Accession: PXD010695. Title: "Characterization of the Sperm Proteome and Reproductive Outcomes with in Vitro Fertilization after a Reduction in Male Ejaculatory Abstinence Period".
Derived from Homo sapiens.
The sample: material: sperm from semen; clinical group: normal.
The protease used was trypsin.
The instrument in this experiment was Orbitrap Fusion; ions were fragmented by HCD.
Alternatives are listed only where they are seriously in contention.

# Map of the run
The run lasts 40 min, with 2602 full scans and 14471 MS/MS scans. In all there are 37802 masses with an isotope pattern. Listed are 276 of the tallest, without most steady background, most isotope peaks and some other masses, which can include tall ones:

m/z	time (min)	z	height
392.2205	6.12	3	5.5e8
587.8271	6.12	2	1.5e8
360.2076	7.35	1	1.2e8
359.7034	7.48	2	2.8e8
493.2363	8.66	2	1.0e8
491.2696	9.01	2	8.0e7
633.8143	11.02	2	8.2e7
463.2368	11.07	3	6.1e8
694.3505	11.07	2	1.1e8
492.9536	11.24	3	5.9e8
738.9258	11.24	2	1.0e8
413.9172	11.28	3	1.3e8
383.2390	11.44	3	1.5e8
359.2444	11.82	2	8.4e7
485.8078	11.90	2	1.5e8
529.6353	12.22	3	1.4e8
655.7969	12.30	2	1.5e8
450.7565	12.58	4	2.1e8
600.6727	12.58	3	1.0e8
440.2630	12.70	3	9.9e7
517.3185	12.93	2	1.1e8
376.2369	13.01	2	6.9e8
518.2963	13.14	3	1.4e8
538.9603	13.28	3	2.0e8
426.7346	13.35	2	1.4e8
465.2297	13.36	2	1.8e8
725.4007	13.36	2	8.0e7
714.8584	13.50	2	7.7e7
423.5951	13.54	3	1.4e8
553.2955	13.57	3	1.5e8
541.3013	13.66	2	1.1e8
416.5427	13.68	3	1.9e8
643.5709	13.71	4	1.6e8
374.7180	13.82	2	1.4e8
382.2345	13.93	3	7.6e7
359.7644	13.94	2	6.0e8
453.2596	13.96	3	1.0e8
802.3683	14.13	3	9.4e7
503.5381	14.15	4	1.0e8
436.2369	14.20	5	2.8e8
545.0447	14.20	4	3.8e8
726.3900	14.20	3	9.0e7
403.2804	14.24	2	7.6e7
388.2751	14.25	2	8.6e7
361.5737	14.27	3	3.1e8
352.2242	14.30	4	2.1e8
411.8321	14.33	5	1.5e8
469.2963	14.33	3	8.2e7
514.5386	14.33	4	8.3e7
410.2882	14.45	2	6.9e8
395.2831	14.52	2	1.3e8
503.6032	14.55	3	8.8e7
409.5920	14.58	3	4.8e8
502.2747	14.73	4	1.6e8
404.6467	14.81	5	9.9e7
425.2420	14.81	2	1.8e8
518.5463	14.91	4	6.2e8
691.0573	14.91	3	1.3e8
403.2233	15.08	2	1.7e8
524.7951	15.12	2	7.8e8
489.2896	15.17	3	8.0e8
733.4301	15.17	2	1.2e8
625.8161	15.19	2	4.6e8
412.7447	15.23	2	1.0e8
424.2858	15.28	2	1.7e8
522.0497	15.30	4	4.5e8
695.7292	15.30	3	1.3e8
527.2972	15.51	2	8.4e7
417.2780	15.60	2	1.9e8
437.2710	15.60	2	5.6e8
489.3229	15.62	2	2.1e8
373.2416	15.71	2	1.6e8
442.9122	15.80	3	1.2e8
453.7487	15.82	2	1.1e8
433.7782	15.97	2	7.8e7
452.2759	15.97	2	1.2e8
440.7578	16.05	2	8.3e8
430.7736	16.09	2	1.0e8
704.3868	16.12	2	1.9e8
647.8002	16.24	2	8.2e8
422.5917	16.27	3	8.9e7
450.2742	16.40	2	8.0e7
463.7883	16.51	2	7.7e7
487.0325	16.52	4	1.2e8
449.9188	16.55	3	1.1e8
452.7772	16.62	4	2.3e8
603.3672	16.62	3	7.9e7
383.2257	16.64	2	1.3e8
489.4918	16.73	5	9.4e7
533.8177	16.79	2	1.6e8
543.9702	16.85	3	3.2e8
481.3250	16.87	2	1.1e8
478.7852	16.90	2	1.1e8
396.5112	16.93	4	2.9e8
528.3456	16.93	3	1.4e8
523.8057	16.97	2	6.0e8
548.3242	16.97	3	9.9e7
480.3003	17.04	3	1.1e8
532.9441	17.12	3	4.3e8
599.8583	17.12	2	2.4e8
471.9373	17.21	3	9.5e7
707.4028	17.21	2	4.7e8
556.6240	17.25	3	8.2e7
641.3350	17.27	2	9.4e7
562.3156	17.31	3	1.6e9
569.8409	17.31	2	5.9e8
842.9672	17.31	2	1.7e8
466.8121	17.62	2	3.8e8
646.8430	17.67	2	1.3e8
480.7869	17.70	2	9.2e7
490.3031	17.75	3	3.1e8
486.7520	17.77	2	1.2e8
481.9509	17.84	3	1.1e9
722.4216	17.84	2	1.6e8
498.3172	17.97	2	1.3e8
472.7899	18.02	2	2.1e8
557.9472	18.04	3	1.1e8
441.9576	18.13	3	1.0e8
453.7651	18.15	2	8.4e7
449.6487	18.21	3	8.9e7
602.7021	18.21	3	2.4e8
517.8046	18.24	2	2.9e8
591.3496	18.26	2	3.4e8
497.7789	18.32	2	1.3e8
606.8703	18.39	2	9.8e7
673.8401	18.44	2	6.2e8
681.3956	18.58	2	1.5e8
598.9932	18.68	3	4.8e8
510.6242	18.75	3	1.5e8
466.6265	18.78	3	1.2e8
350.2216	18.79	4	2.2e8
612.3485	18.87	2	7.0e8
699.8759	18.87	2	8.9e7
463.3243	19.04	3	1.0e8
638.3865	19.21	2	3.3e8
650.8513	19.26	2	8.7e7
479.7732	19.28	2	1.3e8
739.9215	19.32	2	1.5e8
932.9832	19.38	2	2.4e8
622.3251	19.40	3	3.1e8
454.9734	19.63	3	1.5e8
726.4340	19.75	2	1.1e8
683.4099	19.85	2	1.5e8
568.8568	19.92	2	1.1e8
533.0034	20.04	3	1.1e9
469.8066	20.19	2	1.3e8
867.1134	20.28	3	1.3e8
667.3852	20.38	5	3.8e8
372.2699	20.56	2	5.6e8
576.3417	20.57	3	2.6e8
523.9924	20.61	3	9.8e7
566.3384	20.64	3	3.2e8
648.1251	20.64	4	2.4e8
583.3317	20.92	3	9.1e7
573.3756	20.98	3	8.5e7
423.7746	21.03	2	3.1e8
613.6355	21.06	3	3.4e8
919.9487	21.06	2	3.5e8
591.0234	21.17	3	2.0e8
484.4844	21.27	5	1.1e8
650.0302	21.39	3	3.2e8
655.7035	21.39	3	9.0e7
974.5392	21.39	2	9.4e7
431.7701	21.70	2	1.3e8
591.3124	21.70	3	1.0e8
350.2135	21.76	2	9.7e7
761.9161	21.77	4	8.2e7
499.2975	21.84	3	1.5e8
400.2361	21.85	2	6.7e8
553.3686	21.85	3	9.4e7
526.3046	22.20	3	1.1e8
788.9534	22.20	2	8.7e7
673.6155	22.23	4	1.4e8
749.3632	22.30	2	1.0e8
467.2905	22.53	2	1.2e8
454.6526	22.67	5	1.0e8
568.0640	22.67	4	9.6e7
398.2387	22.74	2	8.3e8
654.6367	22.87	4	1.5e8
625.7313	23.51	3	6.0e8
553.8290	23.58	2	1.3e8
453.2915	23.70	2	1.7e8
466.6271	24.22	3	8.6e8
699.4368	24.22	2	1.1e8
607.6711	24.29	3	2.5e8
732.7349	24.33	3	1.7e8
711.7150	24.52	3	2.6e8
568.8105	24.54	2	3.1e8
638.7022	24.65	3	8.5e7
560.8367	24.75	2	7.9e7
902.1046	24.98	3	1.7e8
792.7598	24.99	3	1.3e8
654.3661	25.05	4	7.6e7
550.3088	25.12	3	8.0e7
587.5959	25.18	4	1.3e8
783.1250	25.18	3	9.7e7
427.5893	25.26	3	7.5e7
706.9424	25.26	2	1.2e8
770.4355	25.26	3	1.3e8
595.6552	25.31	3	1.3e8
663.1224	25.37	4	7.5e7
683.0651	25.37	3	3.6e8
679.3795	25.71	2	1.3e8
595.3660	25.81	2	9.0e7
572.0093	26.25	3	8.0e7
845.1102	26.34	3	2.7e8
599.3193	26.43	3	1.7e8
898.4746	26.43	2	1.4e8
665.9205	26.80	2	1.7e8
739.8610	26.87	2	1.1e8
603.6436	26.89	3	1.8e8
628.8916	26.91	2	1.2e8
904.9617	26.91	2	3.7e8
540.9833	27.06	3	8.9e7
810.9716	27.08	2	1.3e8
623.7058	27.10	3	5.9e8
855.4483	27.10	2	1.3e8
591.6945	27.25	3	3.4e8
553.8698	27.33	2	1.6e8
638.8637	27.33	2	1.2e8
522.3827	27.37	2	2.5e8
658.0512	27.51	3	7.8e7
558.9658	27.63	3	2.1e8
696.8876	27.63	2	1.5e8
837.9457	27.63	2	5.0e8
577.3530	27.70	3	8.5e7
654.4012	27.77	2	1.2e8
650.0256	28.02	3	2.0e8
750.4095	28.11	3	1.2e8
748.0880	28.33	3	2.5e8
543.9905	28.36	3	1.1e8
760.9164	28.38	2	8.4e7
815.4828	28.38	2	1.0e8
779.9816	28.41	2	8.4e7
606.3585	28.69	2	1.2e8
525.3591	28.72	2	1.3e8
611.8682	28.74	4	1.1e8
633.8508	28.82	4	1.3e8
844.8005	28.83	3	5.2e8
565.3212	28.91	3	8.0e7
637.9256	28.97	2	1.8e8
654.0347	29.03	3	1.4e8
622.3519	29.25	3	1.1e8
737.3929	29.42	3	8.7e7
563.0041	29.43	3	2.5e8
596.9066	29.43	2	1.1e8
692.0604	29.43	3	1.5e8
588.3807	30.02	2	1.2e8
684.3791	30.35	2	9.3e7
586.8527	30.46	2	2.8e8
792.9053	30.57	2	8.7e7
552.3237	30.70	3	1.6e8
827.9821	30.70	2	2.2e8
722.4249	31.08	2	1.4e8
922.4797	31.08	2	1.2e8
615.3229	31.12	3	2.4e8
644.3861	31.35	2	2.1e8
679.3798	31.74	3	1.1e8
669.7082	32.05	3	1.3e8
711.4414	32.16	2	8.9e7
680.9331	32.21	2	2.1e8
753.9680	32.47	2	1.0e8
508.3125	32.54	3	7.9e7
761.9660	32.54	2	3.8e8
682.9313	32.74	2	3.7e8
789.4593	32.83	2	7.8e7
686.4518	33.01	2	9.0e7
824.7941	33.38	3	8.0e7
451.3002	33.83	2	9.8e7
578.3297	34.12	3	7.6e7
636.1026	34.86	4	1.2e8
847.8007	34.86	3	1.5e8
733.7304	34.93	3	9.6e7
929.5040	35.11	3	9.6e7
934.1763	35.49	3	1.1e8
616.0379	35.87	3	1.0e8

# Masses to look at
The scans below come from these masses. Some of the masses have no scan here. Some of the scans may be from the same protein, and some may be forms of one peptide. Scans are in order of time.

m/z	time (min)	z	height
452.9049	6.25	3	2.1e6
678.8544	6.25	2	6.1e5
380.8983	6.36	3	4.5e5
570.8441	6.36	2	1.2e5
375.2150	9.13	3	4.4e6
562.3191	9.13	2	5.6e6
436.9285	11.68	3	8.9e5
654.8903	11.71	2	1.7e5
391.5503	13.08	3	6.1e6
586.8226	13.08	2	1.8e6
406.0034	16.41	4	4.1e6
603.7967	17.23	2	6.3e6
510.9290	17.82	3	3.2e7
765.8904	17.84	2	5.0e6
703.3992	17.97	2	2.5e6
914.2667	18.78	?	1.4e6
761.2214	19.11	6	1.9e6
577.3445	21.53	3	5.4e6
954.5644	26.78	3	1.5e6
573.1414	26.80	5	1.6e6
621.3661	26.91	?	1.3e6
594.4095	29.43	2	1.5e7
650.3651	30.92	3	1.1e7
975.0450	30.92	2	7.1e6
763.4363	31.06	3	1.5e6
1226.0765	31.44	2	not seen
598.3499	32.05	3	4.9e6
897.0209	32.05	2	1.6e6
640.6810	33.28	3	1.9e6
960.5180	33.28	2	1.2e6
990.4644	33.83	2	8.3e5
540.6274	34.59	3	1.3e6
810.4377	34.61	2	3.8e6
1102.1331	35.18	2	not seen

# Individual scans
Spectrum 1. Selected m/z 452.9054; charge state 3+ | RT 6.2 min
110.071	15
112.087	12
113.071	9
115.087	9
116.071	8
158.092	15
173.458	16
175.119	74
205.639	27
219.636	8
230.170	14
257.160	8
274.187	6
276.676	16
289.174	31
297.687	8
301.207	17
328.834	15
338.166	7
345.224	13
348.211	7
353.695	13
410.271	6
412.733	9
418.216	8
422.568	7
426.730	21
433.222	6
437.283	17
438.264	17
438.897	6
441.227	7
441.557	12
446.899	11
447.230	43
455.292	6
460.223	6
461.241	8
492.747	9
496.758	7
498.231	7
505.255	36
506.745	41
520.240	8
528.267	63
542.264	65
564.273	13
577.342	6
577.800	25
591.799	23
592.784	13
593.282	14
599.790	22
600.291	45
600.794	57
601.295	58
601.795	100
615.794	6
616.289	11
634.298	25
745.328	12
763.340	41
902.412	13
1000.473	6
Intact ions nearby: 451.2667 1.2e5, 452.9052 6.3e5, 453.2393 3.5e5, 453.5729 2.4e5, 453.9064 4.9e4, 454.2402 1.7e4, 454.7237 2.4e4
Best candidate: (+229.16)-AHREEC(+57.02)AVR
How sure: 0.99
Labelled peaks: imm. H at 110.071, imm. R-NH3 at 112.087, y1-NH3 at 158.092, y1 at 175.119, b2++ at 219.636, tag ion at 230.170, y2-NH3 at 257.160, y2 at 274.187, b3-NH3++ at 289.174, b3++ at 297.687, b1 at 301.207, y3 at 345.224, b4-NH3++ at 353.695, a2 at 410.271, b5-NH3++ at 418.216, b5++ at 426.730, b2 at 438.264, precursor-H2O+++ at 446.899, precursor-NH3+++ at 447.230, y7++ at 460.223, b6-NH3++ at 498.231, y4 at 505.255, b6++ at 506.745, y8-NH3++ at 520.240, b7++ at 542.264, b3-NH3 at 577.342, b8++ at 591.799, y5-H2O at 616.289, y5 at 634.298, y6-H2O at 745.328, y6 at 763.340, y7-NH3 at 902.412

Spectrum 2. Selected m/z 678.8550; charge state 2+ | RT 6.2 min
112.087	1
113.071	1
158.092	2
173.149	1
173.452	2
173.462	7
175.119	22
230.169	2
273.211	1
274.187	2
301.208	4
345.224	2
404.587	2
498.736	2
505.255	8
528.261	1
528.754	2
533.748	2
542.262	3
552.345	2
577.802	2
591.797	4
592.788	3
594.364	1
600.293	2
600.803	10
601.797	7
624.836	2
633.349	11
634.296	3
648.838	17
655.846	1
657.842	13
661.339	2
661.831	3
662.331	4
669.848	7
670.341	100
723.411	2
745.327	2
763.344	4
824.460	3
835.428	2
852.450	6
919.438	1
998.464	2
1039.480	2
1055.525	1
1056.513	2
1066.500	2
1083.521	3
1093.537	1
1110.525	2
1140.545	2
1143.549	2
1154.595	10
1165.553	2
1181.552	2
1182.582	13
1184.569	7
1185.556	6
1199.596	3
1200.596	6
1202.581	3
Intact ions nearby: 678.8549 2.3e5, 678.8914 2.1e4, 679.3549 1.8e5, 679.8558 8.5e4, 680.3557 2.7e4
Same neutral mass as scan 1, in a different charge state and at about the same time. Shared peaks include scan 1's b7++, b8++, y1, y2, y3, y4, y5 and y6.
Best candidate: (+229.16)-AHREEC(+57.02)AVR
How sure: 0.99
Labelled peaks: imm. R-NH3 at 112.087, y1-NH3 at 158.092, y1 at 175.119, tag ion at 230.169, a1 at 273.211, y2 at 274.187, b1 at 301.208, y3 at 345.224, y4 at 505.255, y8++ at 528.754, b7-NH3++ at 533.748, b7++ at 542.262, b8++ at 591.797, b3 at 594.364, y5 at 634.296, precursor-H2O++ at 669.848, precursor-NH3++ at 670.341, b4 at 723.411, y6-H2O at 745.327, y6 at 763.344, a5 at 824.460, b5-NH3 at 835.428, b5 at 852.450, y7 at 919.438, y8-NH3 at 1039.480, a7 at 1055.525, b7-NH3 at 1066.500, b7 at 1083.521, a8 at 1154.595, b8-NH3 at 1165.553, b8 at 1182.582

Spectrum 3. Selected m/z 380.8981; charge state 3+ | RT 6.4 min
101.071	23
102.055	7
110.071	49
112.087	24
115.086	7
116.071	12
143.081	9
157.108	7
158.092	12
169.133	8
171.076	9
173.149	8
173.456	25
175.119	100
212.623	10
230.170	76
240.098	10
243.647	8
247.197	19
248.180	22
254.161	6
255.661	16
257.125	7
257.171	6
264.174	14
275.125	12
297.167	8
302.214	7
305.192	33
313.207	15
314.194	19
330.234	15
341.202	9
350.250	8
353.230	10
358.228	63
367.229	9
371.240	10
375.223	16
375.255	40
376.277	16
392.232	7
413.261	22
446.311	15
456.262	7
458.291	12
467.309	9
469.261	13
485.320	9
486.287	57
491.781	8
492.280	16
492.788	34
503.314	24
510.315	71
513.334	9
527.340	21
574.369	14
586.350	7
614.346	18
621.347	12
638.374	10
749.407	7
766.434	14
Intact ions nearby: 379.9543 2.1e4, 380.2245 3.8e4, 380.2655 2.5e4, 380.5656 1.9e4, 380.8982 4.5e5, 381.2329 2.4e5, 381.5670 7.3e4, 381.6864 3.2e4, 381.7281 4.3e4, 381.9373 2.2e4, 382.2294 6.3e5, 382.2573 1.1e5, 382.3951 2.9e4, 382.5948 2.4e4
Best candidate: (+229.16)-QQQPVRR
How sure: 0.95
Labelled peaks: imm. Q at 101.071, imm. R-NH3 at 112.087, y1-H2O at 157.108, y1-NH3 at 158.092, y1 at 175.119, tag ion at 230.170, y4-NH3++ at 255.661, int(QQ) at 257.125, y4++ at 264.174, y2-H2O at 313.207, y2-NH3 at 314.194, a1 at 330.234, int(PVR) at 353.230, b1 at 358.228, precursor-NH3+++ at 375.223, y6++ at 392.232, y3-NH3 at 413.261, a2 at 458.291, b2-NH3 at 469.261, b2 at 486.287, y4-NH3 at 510.315, y4 at 527.340, a3 at 586.350, b3 at 614.346, y5-NH3 at 638.374, y6-NH3 at 766.434

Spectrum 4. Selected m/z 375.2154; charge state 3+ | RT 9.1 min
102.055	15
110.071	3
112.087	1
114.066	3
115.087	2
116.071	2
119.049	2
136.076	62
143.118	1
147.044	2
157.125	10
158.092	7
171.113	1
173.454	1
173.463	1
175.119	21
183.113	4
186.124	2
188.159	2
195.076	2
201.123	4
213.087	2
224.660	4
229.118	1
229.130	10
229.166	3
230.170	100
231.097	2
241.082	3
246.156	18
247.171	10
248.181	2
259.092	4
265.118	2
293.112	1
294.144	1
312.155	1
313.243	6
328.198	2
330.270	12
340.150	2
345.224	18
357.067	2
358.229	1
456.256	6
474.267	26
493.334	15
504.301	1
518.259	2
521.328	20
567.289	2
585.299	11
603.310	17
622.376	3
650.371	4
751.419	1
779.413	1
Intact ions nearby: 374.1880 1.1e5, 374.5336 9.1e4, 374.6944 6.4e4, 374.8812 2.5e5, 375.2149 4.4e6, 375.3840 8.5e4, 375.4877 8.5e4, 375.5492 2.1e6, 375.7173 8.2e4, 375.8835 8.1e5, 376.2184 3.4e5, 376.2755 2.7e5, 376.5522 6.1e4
Best candidate: K(+229.16)YEEVAR
How sure: 0.85
Other contenders: something else (0.15)
Labelled peaks: imm. E at 102.055, imm. R-NH3 at 112.087, imm. Y at 136.076, int(VA-CO) at 143.118, y1-NH3 at 158.092, int(VA) at 171.113, y1 at 175.119, int(EV-CO) at 201.123, int(EV) at 229.118, y2-NH3 at 229.130, tag ion at 230.170, int(EE-CO) at 231.097, int(EE-H2O) at 241.082, y2 at 246.156, int(EE) at 259.092, int(YE-CO) at 265.118, int(YE) at 293.112, y3-NH3 at 328.198, a1 at 330.270, y3 at 345.224, y4-H2O at 456.256, y4 at 474.267, a2 at 493.334, b2-NH3 at 504.301, b2 at 521.328, y5-H2O at 585.299, y5 at 603.310, a3 at 622.376, b3 at 650.371, a4 at 751.419, b4 at 779.413

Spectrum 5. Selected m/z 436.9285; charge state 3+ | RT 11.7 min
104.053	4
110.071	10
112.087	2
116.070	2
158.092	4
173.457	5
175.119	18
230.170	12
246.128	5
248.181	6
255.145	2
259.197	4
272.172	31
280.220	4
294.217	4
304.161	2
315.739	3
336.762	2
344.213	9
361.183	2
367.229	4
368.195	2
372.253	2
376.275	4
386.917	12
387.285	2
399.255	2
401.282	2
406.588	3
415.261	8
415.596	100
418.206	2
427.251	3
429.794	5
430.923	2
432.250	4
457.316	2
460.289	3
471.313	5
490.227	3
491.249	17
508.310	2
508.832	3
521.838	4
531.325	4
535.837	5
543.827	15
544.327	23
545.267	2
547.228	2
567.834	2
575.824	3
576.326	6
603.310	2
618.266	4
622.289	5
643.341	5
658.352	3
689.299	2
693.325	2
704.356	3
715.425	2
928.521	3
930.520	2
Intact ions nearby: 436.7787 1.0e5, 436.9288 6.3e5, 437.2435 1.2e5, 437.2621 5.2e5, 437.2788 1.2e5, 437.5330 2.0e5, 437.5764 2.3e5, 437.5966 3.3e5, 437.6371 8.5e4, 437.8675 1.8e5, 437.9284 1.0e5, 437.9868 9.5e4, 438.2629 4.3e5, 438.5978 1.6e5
Best candidate: (+229.16)-K(+229.16)LTGM(+15.99)ER
How sure: 0.90
Labelled peaks: imm. M at 104.053, imm. R-NH3 at 112.087, y1-NH3 at 158.092, y1 at 175.119, tag ion at 230.170, b1++ at 294.217, y2 at 304.161, b3++ at 401.282, precursor-CH4SO+++ at 415.596, b4++ at 429.794, precursor-H2O+++ at 430.923, y5-CH4SO at 545.267, b6++ at 567.834, y6-CH4SO at 658.352
Apparently also in the isolation window: (+229.16)-NM(+15.99)MAAC(+57.02)DPR (3+, m/z 437.53): y2 at 272.172, b2 at 491.249, y4 at 547.228, y5 at 618.266, b3 at 622.289, y6 at 689.299, b4 at 693.325

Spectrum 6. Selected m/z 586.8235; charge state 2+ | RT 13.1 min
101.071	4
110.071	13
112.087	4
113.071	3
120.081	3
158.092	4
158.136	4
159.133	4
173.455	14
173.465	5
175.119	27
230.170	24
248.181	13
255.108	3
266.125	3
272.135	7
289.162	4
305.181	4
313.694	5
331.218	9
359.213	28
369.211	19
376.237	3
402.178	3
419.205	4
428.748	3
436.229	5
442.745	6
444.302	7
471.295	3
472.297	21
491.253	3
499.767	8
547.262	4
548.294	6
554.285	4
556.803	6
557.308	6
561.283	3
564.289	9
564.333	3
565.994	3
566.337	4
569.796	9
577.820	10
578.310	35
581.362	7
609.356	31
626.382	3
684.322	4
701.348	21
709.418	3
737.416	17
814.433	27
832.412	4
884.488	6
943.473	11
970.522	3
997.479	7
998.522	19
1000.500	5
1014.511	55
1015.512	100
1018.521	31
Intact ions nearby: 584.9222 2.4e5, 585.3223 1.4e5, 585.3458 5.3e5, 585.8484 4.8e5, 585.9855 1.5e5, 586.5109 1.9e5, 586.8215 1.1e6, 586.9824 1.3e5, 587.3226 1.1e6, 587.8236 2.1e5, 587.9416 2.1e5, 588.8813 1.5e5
Best candidate: (+229.16)-EIHQFNR
How sure: 0.99
Labelled peaks: imm. Q at 101.071, imm. H at 110.071, imm. R-NH3 at 112.087, imm. F at 120.081, y1-NH3 at 158.092, y1 at 175.119, tag ion at 230.170, int(HQ) at 266.125, y2-NH3 at 272.135, y2 at 289.162, a1 at 331.218, b1 at 359.213, b4++ at 369.211, y3-NH3 at 419.205, y3 at 436.229, b5++ at 442.745, a2 at 444.302, b2 at 472.297, b6-NH3++ at 491.253, b6++ at 499.767, y4-NH3 at 547.262, y4 at 564.289, precursor-H2O++ at 577.820, precursor-NH3++ at 578.310, a3 at 581.362, b3 at 609.356, y5-NH3 at 684.322, y5 at 701.348, a4 at 709.418, b4 at 737.416, y6 at 814.433, b5 at 884.488, b6 at 998.522

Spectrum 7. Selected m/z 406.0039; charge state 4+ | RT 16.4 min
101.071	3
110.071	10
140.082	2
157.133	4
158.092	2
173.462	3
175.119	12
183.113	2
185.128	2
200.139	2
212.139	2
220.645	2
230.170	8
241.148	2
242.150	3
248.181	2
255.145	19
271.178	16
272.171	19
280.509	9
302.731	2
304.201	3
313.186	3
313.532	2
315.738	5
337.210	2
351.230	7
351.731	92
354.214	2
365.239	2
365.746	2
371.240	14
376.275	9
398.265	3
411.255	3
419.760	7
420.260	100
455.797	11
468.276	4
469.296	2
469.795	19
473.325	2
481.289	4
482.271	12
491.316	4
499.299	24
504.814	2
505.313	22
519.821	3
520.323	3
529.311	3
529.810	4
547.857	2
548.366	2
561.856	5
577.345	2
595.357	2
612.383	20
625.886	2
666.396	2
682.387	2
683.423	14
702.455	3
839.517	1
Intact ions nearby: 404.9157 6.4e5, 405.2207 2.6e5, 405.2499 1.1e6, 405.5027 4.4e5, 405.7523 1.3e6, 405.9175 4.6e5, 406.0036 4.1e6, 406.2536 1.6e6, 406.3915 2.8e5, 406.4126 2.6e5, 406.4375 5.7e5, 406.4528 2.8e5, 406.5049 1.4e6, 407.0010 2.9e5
Best candidate: (+229.16)-K(+229.16)DHVALQVPR
How sure: 0.99
Labelled peaks: imm. Q at 101.071, imm. H at 110.071, int(AL-CO) at 157.133, y1-NH3 at 158.092, y1 at 175.119, int(AL) at 185.128, tag ion at 230.170, int(LQ) at 242.150, y2-NH3 at 255.145, y2 at 272.171, b3+++ at 280.509, int(ALQ) at 313.186, b4+++ at 313.532, b5+++ at 337.210, b2++ at 351.731, y3-NH3 at 354.214, y3 at 371.240, b3-H2O++ at 411.255, b3++ at 420.260, b4++ at 469.795, y4-H2O at 481.289, y4-NH3 at 482.271, y4 at 499.299, b5++ at 505.313, b6++ at 561.856, y5-NH3 at 595.357, y5 at 612.383, b7++ at 625.886, y6-NH3 at 666.396, y6 at 683.423, b2 at 702.455, b3 at 839.517

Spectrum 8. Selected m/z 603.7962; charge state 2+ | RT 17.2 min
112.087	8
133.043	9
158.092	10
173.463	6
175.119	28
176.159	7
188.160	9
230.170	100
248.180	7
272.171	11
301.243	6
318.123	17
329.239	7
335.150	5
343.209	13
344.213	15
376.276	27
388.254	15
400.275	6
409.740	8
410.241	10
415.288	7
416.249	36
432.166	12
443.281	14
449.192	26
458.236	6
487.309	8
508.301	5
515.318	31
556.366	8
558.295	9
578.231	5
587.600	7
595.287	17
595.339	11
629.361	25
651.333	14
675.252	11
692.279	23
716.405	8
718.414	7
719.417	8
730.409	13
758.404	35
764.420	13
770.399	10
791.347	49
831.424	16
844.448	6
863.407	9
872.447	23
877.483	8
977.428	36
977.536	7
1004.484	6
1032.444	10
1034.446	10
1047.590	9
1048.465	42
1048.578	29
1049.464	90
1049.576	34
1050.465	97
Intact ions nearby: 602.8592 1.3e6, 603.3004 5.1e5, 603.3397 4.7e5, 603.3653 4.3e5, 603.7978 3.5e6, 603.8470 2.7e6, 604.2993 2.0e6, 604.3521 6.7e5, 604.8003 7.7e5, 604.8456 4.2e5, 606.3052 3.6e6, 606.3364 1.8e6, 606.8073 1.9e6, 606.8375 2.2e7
Best candidate: (+229.16)-WVNENC(+57.02)R
How sure: 0.99
Labelled peaks: imm. R-NH3 at 112.087, imm. C(cam) at 133.043, y1-NH3 at 158.092, y1 at 175.119, tag ion at 230.170, y2-NH3 at 318.123, y2 at 335.150, a1 at 388.254, b1 at 416.249, y3-NH3 at 432.166, y3 at 449.192, b2 at 515.318, y4 at 578.231, precursor-NH3++ at 595.287, b3 at 629.361, y5-NH3 at 675.252, y5 at 692.279, a4 at 730.409, b4 at 758.404, y6 at 791.347, a5 at 844.448, b5 at 872.447

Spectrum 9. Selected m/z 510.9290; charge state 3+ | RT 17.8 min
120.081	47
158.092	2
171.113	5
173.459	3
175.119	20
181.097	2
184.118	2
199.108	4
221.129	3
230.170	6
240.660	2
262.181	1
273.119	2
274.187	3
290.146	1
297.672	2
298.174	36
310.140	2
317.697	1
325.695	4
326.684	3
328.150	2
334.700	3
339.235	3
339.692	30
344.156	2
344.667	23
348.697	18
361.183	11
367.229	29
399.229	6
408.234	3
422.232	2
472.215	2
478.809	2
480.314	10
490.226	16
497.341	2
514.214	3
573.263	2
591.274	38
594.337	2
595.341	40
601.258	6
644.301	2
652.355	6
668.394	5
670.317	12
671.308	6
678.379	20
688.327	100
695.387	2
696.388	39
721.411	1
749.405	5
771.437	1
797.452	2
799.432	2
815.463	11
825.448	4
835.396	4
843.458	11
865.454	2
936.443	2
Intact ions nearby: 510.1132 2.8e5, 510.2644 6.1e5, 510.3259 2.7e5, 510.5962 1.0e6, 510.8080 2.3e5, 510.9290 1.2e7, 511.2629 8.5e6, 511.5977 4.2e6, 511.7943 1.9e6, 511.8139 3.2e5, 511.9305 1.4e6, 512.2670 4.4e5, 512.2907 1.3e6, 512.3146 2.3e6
Best candidate: (+229.16)-HLDTFPTEADR
How sure: 0.99
Labelled peaks: imm. F at 120.081, y1-NH3 at 158.092, int(PT-CO) at 171.113, y1 at 175.119, y3++ at 181.097, b1++ at 184.118, int(PT) at 199.108, tag ion at 230.170, b2++ at 240.660, y2-NH3 at 273.119, y2 at 290.146, b3++ at 298.174, int(PTE-H2O) at 310.140, int(PTE) at 328.150, a1 at 339.235, b4-H2O++ at 339.692, y3-NH3 at 344.156, y6++ at 344.667, b4++ at 348.697, y3 at 361.183, b1 at 367.229, b5++ at 422.232, y4-H2O at 472.215, b2 at 480.314, y4 at 490.226, int(PTEAD) at 514.214, y5-H2O at 573.263, y5 at 591.274, b3 at 595.341, a4 at 668.394, y6-H2O at 670.317, b4-H2O at 678.379, y6 at 688.327, b4 at 696.388, a5 at 815.463, b5-H2O at 825.448, y7 at 835.396, b5 at 843.458, y8 at 936.443

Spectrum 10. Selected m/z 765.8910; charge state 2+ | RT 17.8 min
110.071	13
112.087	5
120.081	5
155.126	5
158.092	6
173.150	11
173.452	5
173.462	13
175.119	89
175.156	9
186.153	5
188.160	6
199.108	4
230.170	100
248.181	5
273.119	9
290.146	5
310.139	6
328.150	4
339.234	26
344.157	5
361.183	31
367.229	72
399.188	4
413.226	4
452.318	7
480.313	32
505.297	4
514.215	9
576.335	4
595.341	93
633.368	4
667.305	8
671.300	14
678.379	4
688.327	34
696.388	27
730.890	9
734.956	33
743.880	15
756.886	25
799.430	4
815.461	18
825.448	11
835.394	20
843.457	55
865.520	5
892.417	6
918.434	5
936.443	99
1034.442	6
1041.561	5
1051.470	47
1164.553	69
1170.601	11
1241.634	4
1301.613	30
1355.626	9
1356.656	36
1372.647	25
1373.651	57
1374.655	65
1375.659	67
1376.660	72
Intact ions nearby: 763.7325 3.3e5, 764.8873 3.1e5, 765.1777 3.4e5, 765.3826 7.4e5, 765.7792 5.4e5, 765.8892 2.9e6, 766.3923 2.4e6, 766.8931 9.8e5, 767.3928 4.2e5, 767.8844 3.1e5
The same neutral mass as scan 9, in a different charge state and at about the same time. Shared peaks include that scan's b4, b5, y1, y2, y3, y6, y7 and y8.
Best candidate: (+229.16)-HLDTFPTEADR
How sure: 0.99
Labelled peaks: imm. H at 110.071, imm. R-NH3 at 112.087, imm. F at 120.081, y1-NH3 at 158.092, y1 at 175.119, int(PT) at 199.108, tag ion at 230.170, y2-NH3 at 273.119, y2 at 290.146, int(PTE-H2O) at 310.139, int(PTE) at 328.150, a1 at 339.234, y3-NH3 at 344.157, y3 at 361.183, b1 at 367.229, int(PTEA) at 399.188, b5-H2O++ at 413.226, a2 at 452.318, b2 at 480.313, int(PTEAD) at 514.215, b3 at 595.341, y6-NH3 at 671.300, b4-H2O at 678.379, y6 at 688.327, b4 at 696.388, precursor-H2O++ at 756.886, a5 at 815.461, b5-H2O at 825.448, y7 at 835.394, b5 at 843.457, y8-H2O at 918.434, y8 at 936.443, y9-NH3 at 1034.442, b7 at 1041.561, y9 at 1051.470, y10 at 1164.553, b8 at 1170.601, b9 at 1241.634, b10 at 1356.656

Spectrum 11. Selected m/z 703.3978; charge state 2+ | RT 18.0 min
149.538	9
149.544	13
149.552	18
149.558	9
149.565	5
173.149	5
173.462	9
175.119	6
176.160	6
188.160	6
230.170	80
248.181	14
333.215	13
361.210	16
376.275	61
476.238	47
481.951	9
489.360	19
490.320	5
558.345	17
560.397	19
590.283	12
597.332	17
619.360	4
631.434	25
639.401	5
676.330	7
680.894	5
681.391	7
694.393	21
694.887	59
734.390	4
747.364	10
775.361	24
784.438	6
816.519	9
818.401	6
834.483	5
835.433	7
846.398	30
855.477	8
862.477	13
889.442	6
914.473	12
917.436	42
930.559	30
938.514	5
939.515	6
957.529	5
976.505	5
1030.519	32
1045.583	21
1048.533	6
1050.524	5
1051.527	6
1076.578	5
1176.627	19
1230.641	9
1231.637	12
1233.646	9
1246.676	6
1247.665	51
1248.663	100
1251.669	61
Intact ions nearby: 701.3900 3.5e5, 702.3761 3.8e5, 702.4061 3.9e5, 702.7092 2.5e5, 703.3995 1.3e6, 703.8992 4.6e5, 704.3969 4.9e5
Best candidate: (+229.16)-MDNNAAAIK(+229.16)
How sure: 0.99
Labelled peaks: tag ion at 230.170, a1 at 333.215, b1 at 361.210, y1 at 376.275, b2 at 476.238, y2 at 489.360, y3 at 560.397, b3 at 590.283, y4 at 631.434, precursor-H2O++ at 694.393, precursor-NH3++ at 694.887, a5 at 747.364, b5 at 775.361, y6 at 816.519, a6 at 818.401, b6 at 846.398, a7 at 889.442, b7 at 917.436, y7 at 930.559, b8 at 1030.519, y8 at 1045.583

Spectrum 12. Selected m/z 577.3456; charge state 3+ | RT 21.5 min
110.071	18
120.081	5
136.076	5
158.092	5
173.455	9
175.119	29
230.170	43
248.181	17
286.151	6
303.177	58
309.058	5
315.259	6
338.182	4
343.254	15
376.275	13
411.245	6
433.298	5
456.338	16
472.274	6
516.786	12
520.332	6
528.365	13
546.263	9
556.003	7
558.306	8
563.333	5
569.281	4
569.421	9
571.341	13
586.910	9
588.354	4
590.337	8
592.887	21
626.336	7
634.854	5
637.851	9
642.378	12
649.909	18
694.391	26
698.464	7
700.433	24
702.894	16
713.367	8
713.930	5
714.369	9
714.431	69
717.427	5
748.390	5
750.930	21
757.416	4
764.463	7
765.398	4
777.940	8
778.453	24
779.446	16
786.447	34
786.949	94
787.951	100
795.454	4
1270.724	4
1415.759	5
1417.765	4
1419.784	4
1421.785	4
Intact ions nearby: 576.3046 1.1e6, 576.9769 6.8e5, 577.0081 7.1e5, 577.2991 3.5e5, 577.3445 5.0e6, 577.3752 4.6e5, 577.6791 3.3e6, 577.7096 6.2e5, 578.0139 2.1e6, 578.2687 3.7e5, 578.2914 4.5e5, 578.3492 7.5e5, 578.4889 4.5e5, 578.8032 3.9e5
Best candidate: (+229.16)-LLLEK(+229.16)ENEQR
How sure: 0.99
Labelled peaks: y1-NH3 at 158.092, y1 at 175.119, tag ion at 230.170, y2-NH3 at 286.151, y2 at 303.177, a1 at 315.259, b1 at 343.254, b2 at 456.338, y6++ at 516.786, b5++ at 528.365, y4 at 546.263, b3 at 569.421, precursor-H2O+++ at 571.341, b6++ at 592.887, y8++ at 637.851, b7++ at 649.909, y9++ at 694.391, b4 at 698.464, b8++ at 714.431, b9++ at 778.453

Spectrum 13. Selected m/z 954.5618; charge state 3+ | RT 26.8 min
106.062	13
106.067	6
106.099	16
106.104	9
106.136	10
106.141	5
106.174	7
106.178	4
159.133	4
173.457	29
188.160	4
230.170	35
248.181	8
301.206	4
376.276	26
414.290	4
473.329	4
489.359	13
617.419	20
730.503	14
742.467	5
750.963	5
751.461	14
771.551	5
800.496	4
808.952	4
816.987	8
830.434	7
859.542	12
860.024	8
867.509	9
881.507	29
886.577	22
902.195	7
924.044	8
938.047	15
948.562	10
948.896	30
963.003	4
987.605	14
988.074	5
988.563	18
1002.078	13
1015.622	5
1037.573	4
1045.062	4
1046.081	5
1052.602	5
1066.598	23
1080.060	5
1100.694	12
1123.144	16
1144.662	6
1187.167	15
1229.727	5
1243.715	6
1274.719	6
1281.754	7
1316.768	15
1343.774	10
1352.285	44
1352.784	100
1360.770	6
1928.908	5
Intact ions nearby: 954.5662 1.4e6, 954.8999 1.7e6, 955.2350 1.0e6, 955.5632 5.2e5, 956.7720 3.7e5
Best candidate: (+229.16)-ALK(+229.16)DEEK(+229.16)MELQEIQLK(+229.16)
How sure: 0.99
Labelled peaks: tag ion at 230.170, b1 at 301.206, y1 at 376.276, b2 at 414.290, y2 at 489.359, y3 at 617.419, y4 at 730.503, b7-H2O++ at 742.467, b7++ at 751.461, b3 at 771.551, b8++ at 816.987, y5 at 859.542, b9++ at 881.507, b4 at 886.577, y11++ at 924.044, b10++ at 938.047, precursor-H2O+++ at 948.562, precursor-NH3+++ at 948.896, y6 at 987.605, y12++ at 988.563, b11++ at 1002.078, b5 at 1015.622, y13-NH3++ at 1037.573, y13++ at 1046.081, b12++ at 1066.598, y7 at 1100.694, b13++ at 1123.144, b6 at 1144.662, b14++ at 1187.167, y8 at 1229.727, b15++ at 1243.715, y9 at 1360.770

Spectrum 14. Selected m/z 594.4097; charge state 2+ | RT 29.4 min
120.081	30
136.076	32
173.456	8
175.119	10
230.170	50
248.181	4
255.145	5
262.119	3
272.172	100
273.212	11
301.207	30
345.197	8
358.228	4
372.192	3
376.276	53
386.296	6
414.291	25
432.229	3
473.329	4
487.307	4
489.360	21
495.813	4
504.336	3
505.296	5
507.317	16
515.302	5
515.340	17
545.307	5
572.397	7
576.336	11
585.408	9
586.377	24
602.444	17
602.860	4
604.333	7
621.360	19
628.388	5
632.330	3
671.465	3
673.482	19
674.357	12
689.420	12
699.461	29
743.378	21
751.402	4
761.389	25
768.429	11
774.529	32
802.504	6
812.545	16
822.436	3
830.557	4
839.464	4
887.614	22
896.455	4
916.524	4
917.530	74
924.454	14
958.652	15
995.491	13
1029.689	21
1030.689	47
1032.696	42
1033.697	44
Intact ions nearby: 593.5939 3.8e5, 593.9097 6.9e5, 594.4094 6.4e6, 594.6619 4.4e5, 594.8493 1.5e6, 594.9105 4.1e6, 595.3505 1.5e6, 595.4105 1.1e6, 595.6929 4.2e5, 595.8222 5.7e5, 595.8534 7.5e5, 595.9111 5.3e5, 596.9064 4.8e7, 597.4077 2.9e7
Best candidate: (+229.16)-ALTALLK(+229.16)
How sure: 0.95
Labelled peaks: tag ion at 230.170, a1 at 273.212, b1 at 301.207, y1 at 376.276, a2 at 386.296, b2 at 414.291, y2 at 489.360, b3 at 515.340, precursor-H2O++ at 585.408, b4 at 586.377, y3 at 602.444, a5 at 671.465, y4 at 673.482, b5 at 699.461, y5 at 774.529, b6 at 812.545, y6 at 887.614

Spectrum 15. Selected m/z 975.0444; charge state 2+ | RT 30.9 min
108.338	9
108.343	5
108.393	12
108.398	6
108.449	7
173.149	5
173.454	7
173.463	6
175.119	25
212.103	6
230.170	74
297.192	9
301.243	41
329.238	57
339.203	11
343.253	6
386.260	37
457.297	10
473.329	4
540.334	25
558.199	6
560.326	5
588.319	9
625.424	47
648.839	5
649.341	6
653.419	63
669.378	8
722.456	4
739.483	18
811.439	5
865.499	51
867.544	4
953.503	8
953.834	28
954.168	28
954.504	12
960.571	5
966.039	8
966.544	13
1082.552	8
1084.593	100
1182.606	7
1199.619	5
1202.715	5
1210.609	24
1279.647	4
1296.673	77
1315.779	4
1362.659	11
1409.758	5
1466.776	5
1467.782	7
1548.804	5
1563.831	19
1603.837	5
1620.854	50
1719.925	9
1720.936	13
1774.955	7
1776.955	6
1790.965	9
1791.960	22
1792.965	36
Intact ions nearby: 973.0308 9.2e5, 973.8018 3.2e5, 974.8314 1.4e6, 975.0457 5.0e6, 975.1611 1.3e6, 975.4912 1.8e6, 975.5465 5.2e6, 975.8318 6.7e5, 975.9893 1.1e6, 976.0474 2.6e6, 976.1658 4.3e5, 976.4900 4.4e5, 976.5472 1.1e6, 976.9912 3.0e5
Best candidate: (+229.16)-VGPGLPDGC(+57.02)QPLQLLR
How sure: 0.99
Labelled peaks: y1 at 175.119, int(GPG) at 212.103, tag ion at 230.170, a1 at 301.243, b1 at 329.238, int(QPL) at 339.203, b2 at 386.260, b4 at 540.334, int(PDGC(+57.02)Q) at 558.199, a5 at 625.424, y11++ at 648.839, y11++ 13C at 649.341, b5 at 653.419, y6-NH3 at 722.456, y6 at 739.483, b7 at 865.499, y7 at 867.544, precursor-H2O++ at 966.039, precursor-H2O++ 13C at 966.544, b9 at 1082.552, y9 at 1084.593, y10 at 1199.619, b10 at 1210.609, y11-NH3 at 1279.647, y11 at 1296.673, y12 at 1409.758, y13 at 1466.776, y13 13C at 1467.782, b13 at 1548.804, y14 at 1563.831, y15-NH3 at 1603.837, y15 at 1620.854

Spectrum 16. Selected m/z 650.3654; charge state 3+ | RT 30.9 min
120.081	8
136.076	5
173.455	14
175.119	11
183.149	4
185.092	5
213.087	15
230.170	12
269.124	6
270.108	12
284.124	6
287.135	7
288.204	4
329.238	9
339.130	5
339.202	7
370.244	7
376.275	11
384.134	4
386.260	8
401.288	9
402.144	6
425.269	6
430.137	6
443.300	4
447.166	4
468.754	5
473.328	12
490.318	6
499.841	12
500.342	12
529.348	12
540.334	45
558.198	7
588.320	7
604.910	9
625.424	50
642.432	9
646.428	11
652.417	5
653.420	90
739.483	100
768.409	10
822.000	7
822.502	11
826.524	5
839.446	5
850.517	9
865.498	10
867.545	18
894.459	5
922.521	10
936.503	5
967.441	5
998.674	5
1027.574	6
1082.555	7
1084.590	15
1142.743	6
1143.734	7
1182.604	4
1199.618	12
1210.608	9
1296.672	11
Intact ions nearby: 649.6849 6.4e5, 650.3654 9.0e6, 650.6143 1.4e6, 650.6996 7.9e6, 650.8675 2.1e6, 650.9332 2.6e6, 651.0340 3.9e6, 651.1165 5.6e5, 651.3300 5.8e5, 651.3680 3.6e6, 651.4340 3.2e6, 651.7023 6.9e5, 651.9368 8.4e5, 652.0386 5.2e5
The same neutral mass as scan 15, in a different charge state and at about the same time. Shared peaks include that scan's b9, b10, y1, y6, y7, y9, y10 and y11.
Best candidate: (+229.16)-VGPGLPDGC(+57.02)QPLQLLR
How sure: 0.99
Labelled peaks: y1 at 175.119, int(PD-CO) at 185.092, int(PD) at 213.087, tag ion at 230.170, int(PDG) at 270.108, y2 at 288.204, b1 at 329.238, int(QPL) at 339.202, y6++ at 370.244, b2 at 386.260, y3 at 401.288, int(PDGC(+57.02)) at 430.137, y4 at 529.348, b4 at 540.334, int(PDGC(+57.02)Q) at 558.198, a5 at 625.424, y5 at 642.432, b5 at 653.420, y6 at 739.483, y7-NH3 at 850.517, b7 at 865.498, y7 at 867.545, b8 at 922.521, y8 at 1027.574, b9 at 1082.555, y9 at 1084.590, y10-NH3 at 1182.604, y10 at 1199.618, b10 at 1210.608, y11 at 1296.672

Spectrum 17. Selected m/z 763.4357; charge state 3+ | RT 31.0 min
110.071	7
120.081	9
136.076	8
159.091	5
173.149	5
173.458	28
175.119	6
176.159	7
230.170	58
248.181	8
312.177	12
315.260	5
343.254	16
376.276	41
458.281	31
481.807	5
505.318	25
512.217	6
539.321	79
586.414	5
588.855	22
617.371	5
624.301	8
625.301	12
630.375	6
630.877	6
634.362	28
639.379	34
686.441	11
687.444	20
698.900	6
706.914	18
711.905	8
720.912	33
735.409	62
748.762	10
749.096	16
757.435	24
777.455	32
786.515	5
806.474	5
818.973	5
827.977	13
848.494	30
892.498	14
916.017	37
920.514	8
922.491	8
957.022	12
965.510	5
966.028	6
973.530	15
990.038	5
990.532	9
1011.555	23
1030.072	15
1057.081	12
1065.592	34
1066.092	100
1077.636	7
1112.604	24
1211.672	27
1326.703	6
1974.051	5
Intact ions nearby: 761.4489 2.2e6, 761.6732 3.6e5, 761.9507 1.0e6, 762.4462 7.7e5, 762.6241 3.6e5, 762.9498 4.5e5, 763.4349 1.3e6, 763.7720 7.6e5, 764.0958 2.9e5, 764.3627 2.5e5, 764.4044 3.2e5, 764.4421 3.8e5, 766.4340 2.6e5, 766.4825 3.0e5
Best candidate: (+229.16)-IDFK(+229.16)DVTYLTEEK(+229.16)
How sure: 0.99
Labelled peaks: imm. F at 120.081, imm. Y at 136.076, tag ion at 230.170, a1 at 315.260, b1 at 343.254, y1 at 376.276, b2 at 458.281, b4++ at 481.807, y2 at 505.318, b5++ at 539.321, b6++ at 588.855, b7-H2O++ at 630.375, b7-H2O++ 13C at 630.877, y3 at 634.362, b7++ at 639.379, b8-H2O++ at 711.905, b8++ at 720.912, y4 at 735.409, precursor-H2O+++ at 757.435, b9++ at 777.455, b10-H2O++ at 818.973, b10++ at 827.977, y5 at 848.494, b11++ at 892.498, y11++ at 916.017, b12++ at 957.022, y12++ at 973.530, y6 at 1011.555, b5 at 1077.636, y7 at 1112.604, y8 at 1211.672, y9 at 1326.703

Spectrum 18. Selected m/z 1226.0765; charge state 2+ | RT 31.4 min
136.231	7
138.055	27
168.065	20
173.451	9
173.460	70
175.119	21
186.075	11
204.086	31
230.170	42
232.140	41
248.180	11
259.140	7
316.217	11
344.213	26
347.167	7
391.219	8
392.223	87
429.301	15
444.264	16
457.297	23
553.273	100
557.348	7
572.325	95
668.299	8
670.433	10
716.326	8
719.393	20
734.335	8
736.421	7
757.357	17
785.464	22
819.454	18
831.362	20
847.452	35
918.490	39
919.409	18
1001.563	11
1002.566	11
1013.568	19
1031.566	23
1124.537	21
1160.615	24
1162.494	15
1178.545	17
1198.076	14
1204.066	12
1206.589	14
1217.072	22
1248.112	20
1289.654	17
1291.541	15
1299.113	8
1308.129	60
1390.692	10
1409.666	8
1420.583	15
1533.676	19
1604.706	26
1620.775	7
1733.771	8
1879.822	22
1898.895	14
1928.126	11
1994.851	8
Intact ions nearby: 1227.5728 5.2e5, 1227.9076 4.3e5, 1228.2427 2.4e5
Best candidate: (+229.16)-NLDFQALEETTEYDGGYTR
How sure: 0.99
Labelled peaks: y1 at 175.119, tag ion at 230.170, y2-NH3 at 259.140, a1 at 316.217, b1 at 344.213, a2 at 429.301, b2 at 457.297, y5 at 553.273, b3 at 572.325, y6 at 668.299, b4 at 719.393, a5 at 819.454, y7 at 831.362, b5 at 847.452, b6 at 918.490, b7-H2O at 1013.568, b7 at 1031.566, b8 at 1160.615, y10 at 1162.494, precursor-H2O++ at 1217.072, b9 at 1289.654, y11 at 1291.541, b10 at 1390.692, y12 at 1420.583, y13 at 1533.676, y14 at 1604.706, y16 at 1879.822, b14 at 1898.895, y17 at 1994.851

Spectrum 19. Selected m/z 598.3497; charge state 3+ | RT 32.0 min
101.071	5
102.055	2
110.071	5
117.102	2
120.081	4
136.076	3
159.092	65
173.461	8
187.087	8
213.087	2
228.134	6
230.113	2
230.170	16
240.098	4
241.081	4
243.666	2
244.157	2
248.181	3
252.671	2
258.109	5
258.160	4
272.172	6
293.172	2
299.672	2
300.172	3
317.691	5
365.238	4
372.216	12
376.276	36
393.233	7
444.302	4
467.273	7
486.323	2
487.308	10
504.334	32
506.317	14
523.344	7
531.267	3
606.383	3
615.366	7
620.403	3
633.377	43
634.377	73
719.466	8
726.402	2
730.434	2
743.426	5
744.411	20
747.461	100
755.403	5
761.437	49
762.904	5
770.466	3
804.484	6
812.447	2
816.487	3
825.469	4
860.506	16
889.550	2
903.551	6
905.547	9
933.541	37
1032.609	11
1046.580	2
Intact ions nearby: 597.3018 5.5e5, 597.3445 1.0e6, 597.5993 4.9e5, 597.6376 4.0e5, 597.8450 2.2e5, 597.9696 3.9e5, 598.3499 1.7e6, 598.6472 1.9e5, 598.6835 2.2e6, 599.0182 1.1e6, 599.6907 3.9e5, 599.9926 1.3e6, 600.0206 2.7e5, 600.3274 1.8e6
Best candidate: (+229.16)-YLQLWVQEQK(+229.16)
How sure: 0.99
Labelled peaks: imm. Q at 101.071, imm. E at 102.055, imm. Y at 136.076, imm. W at 159.092, int(VQ) at 228.134, int(QE-CO) at 230.113, tag ion at 230.170, int(QE-H2O) at 240.098, y2-NH3++ at 244.157, y2++ at 252.671, int(QE) at 258.109, int(LW) at 300.172, a1 at 365.238, y4-H2O++ at 372.216, y1 at 376.276, b1 at 393.233, y2-H2O at 486.323, y2-NH3 at 487.308, y2 at 504.334, b2 at 506.317, a3 at 606.383, y3-H2O at 615.366, y3 at 633.377, b3 at 634.377, a4 at 719.466, b4-NH3 at 730.434, y4-H2O at 743.426, y4-NH3 at 744.411, b4 at 747.461, y4 at 761.437, y5 at 860.506, a5 at 905.547, b5 at 933.541, b6 at 1032.609, y6 at 1046.580

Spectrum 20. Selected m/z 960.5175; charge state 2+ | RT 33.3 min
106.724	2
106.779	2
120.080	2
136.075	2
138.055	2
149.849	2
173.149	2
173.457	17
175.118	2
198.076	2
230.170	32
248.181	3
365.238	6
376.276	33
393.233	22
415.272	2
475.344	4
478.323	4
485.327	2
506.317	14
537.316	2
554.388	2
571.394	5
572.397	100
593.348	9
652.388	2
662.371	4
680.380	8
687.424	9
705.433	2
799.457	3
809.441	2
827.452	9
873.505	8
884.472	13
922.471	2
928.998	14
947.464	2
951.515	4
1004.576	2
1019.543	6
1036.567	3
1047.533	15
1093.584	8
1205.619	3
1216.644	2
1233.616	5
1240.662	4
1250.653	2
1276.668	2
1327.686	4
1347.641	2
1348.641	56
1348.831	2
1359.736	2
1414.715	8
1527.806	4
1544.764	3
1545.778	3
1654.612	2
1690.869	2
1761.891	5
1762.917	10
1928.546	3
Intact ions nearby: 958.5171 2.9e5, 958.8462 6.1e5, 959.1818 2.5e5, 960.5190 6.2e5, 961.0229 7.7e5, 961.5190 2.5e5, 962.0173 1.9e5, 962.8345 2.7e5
Best candidate: (+229.16)-YISSFGYWDPVK(+229.16)
How sure: 0.99
Labelled peaks: imm. F at 120.080, imm. Y at 136.075, tag ion at 230.170, a1 at 365.238, y1 at 376.276, b1 at 393.233, y2 at 475.344, a2 at 478.323, b2 at 506.317, y3-H2O at 554.388, y3 at 572.397, b3 at 593.348, a4 at 652.388, b4-H2O at 662.371, b4 at 680.380, y4 at 687.424, a5 at 799.457, b5-H2O at 809.441, b5 at 827.452, y5 at 873.505, b6 at 884.472, precursor-H2O++ at 951.515, y6-NH3 at 1019.543, y6 at 1036.567, b7 at 1047.533, y7 at 1093.584, a8 at 1205.619, b8 at 1233.616, y8 at 1240.662, y9 at 1327.686, b9 at 1348.641, y10 at 1414.715, y11 at 1527.806, b11 at 1544.764, b11 13C at 1545.778

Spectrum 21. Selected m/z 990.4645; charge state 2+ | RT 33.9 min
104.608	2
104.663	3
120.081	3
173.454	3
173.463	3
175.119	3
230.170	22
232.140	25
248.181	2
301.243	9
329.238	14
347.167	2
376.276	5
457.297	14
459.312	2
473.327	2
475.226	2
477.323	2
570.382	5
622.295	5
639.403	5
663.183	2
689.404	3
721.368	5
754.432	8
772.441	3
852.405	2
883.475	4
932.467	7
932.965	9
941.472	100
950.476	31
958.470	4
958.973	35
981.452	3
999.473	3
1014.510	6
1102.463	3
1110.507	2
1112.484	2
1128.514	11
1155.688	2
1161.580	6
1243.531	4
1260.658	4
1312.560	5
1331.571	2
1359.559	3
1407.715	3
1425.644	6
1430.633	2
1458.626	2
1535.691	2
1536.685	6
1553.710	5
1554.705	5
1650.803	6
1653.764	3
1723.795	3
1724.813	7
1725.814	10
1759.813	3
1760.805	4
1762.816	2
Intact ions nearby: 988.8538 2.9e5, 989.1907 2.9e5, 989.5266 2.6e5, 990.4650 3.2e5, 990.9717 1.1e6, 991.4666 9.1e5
Best candidate: (+229.16)-VQLS(+79.97)DEMFVFQDGR
How sure: 0.99
Labelled peaks: imm. F at 120.081, y1 at 175.119, tag ion at 230.170, y2 at 232.140, a1 at 301.243, b1 at 329.238, y3 at 347.167, b2 at 457.297, y4 at 475.226, b3 at 570.382, y5 at 622.295, b4-H3PO4 at 639.403, y6 at 721.368, b5-H3PO4 at 754.432, b5 at 852.405, b6-H3PO4 at 883.475, precursor-H3PO4++ at 941.472, b6 at 981.452, y8 at 999.473, b7-H3PO4 at 1014.510, y9-H2O at 1110.507, b7 at 1112.484, y9 at 1128.514, b8-H3PO4 at 1161.580, y10 at 1243.531, b9-H3PO4 at 1260.658, y11-H3PO4 at 1312.560, b10-H3PO4 at 1407.715, y12-H3PO4 at 1425.644, y13-H3PO4 at 1553.710, y13-H3PO4 13C at 1554.705, b12-H3PO4 at 1650.803

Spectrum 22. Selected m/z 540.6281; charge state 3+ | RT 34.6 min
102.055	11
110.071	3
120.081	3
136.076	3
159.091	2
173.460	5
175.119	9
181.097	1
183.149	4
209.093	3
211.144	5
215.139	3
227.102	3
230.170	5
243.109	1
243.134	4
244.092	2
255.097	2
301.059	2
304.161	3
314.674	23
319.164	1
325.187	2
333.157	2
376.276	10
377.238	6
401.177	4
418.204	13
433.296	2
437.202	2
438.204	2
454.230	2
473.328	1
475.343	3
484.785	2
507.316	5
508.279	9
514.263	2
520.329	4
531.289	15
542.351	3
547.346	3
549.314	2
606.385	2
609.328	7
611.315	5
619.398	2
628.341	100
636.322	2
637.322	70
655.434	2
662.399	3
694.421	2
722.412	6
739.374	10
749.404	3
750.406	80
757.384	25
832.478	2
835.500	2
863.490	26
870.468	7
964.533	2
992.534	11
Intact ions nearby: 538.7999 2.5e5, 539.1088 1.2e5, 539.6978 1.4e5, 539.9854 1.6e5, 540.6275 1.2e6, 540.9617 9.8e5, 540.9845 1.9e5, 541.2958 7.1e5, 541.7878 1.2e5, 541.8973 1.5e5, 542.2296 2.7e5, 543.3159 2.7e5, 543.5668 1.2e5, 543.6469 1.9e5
Best candidate: (+229.16)-FMELLEPLNER
How sure: 0.99
Labelled peaks: imm. E at 102.055, imm. F at 120.081, y1 at 175.119, int(PL-CO) at 183.149, int(EP-H2O) at 209.093, int(PL) at 211.144, int(EL-CO) at 215.139, int(EP) at 227.102, tag ion at 230.170, int(EL) at 243.134, int(NE) at 244.092, y2 at 304.161, y5++ at 314.674, int(PLN) at 325.187, b1 at 377.238, y3-NH3 at 401.177, y3 at 418.204, int(EPLN) at 454.230, b2 at 508.279, y4-NH3 at 514.263, y4 at 531.289, a3 at 609.328, y5-NH3 at 611.315, y5 at 628.341, b3 at 637.322, a4 at 722.412, y6-H2O at 739.374, b4 at 750.406, y6 at 757.384, a5 at 835.500, b5 at 863.490, y7 at 870.468, a6 at 964.533, b6 at 992.534

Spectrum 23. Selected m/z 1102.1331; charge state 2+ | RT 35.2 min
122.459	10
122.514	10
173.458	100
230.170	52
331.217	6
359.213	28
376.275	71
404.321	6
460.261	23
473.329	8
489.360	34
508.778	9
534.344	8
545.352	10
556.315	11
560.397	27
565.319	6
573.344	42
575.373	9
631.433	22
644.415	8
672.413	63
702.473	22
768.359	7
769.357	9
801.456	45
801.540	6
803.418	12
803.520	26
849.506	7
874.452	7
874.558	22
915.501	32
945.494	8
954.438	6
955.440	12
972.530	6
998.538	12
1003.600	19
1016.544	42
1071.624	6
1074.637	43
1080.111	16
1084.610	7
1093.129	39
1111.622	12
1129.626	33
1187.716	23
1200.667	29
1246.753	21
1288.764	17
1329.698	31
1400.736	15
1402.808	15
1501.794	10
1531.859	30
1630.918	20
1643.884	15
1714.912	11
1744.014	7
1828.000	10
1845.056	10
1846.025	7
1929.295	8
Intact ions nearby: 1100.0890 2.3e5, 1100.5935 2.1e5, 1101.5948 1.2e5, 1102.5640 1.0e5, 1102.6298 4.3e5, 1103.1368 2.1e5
Best candidate: (+229.16)-ETLVENTIAEATAAAIK(+229.16)
How sure: 0.99
Labelled peaks: tag ion at 230.170, a1 at 331.217, b1 at 359.213, y1 at 376.275, b2 at 460.261, y2 at 489.360, a3 at 545.352, y3 at 560.397, b3 at 573.344, y4 at 631.433, a4 at 644.415, b4 at 672.413, y5 at 702.473, b5 at 801.456, y6 at 803.520, y7 at 874.558, b6 at 915.501, b7-H2O at 998.538, y8 at 1003.600, b7 at 1016.544, y9 at 1074.637, precursor-H2O++ at 1093.129, b8-H2O at 1111.622, b8 at 1129.626, y10 at 1187.716, b9 at 1200.667, y11 at 1288.764, b10 at 1329.698, b11 at 1400.736, y12 at 1402.808, b12 at 1501.794, y13 at 1531.859, y14 at 1630.918, b14 at 1643.884, b15 at 1714.912, y15 at 1744.014, b16 at 1828.000, y16 at 1845.056

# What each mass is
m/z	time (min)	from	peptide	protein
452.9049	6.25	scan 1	(+229.16)-AHREEC(+57.02)AVR	CFAP77
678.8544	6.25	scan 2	(+229.16)-AHREEC(+57.02)AVR	CFAP77
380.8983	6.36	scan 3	(+229.16)-QQQPVRR	CFAP77
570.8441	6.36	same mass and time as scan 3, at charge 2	(+229.16)-QQQPVRR	CFAP77
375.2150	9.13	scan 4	K(+229.16)YEEVAR	TPM3 (or a close relative)
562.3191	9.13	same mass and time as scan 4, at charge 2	K(+229.16)YEEVAR	TPM3 (or a close relative)
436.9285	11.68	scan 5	(+229.16)-K(+229.16)LTGM(+15.99)ER	SPTBN1
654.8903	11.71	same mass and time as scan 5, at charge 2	(+229.16)-K(+229.16)LTGM(+15.99)ER	SPTBN1
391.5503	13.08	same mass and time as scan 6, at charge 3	(+229.16)-EIHQFNR	SPTBN1
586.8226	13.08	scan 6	(+229.16)-EIHQFNR	SPTBN1
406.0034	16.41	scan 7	(+229.16)-K(+229.16)DHVALQVPR	CBY2
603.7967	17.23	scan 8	(+229.16)-WVNENC(+57.02)R	CBY2
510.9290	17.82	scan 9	(+229.16)-HLDTFPTEADR	CFAP77
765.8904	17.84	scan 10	(+229.16)-HLDTFPTEADR	CFAP77
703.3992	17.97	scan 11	(+229.16)-MDNNAAAIK(+229.16)	UBE3A
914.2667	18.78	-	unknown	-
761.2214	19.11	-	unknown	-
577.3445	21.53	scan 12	(+229.16)-LLLEK(+229.16)ENEQR	AK9
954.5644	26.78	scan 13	(+229.16)-ALK(+229.16)DEEK(+229.16)MELQEIQLK(+229.16)	TPM3 (or a close relative)
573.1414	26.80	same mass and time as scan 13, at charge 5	(+229.16)-ALK(+229.16)DEEK(+229.16)MELQEIQLK(+229.16)	TPM3 (or a close relative)
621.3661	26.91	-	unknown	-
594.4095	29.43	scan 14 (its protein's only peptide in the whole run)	(+229.16)-ALTALLK(+229.16)	AARSD1 (or a close relative) (rests on one peptide)
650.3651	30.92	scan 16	(+229.16)-VGPGLPDGC(+57.02)QPLQLLR	CBY2
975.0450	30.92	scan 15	(+229.16)-VGPGLPDGC(+57.02)QPLQLLR	CBY2
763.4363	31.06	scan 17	(+229.16)-IDFK(+229.16)DVTYLTEEK(+229.16)	UBE3A
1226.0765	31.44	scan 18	(+229.16)-NLDFQALEETTEYDGGYTR	UBE3A
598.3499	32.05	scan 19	(+229.16)-YLQLWVQEQK(+229.16)	CFAP77
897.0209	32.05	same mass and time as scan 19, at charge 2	(+229.16)-YLQLWVQEQK(+229.16)	CFAP77
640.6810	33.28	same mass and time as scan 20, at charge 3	(+229.16)-YISSFGYWDPVK(+229.16)	AK9
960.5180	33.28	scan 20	(+229.16)-YISSFGYWDPVK(+229.16)	AK9
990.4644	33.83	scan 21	(+229.16)-VQLS(+79.97)DEMFVFQDGR	CBY2
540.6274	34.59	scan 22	(+229.16)-FMELLEPLNER	SPTBN1
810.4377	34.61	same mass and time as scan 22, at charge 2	(+229.16)-FMELLEPLNER	SPTBN1
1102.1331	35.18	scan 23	(+229.16)-ETLVENTIAEATAAAIK(+229.16)	AK9

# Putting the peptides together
- Scans 1, 2, 3, 9, 10 and 19: 4 peptides of Cilia- and flagella-associated protein 77 (CFAP77, Q6ZQR2). These scans cover residues 17-23, 224-233, 284-294 and 300-308 of its 320 residues.
- Scans 4 and 13: 2 peptides of Isoform 2 of Tropomyosin alpha-3 chain (TPM3, P06753-2). These scans cover residues 98-113 and 125-131 of its 248 residues. Each could also come from a close relative.
- Scans 5, 6 and 22: 3 peptides of Spectrin beta chain, non-erythrocytic 1 (SPTBN1, Q01082). These scans cover residues 997-1003, 1467-1477 and 1486-1492 of its 2364 residues.
- Scans 7, 8, 15, 16 and 21: 4 peptides of Protein chibby homolog 2 (CBY2, Q8NA61). These scans cover residues 121-141, 231-240 and 345-360 of its 448 residues.
- Scans 11, 17 and 18: 3 peptides of Ubiquitin-protein ligase E3A (UBE3A, Q05086). These scans cover residues 63-71, 120-132 and 764-782 of its 875 residues.
- Scans 12, 20 and 23: 3 peptides of Adenylate kinase 9 (AK9, Q5TCS8). These scans cover residues 435-451, 1344-1355 and 1534-1543 of its 1911 residues.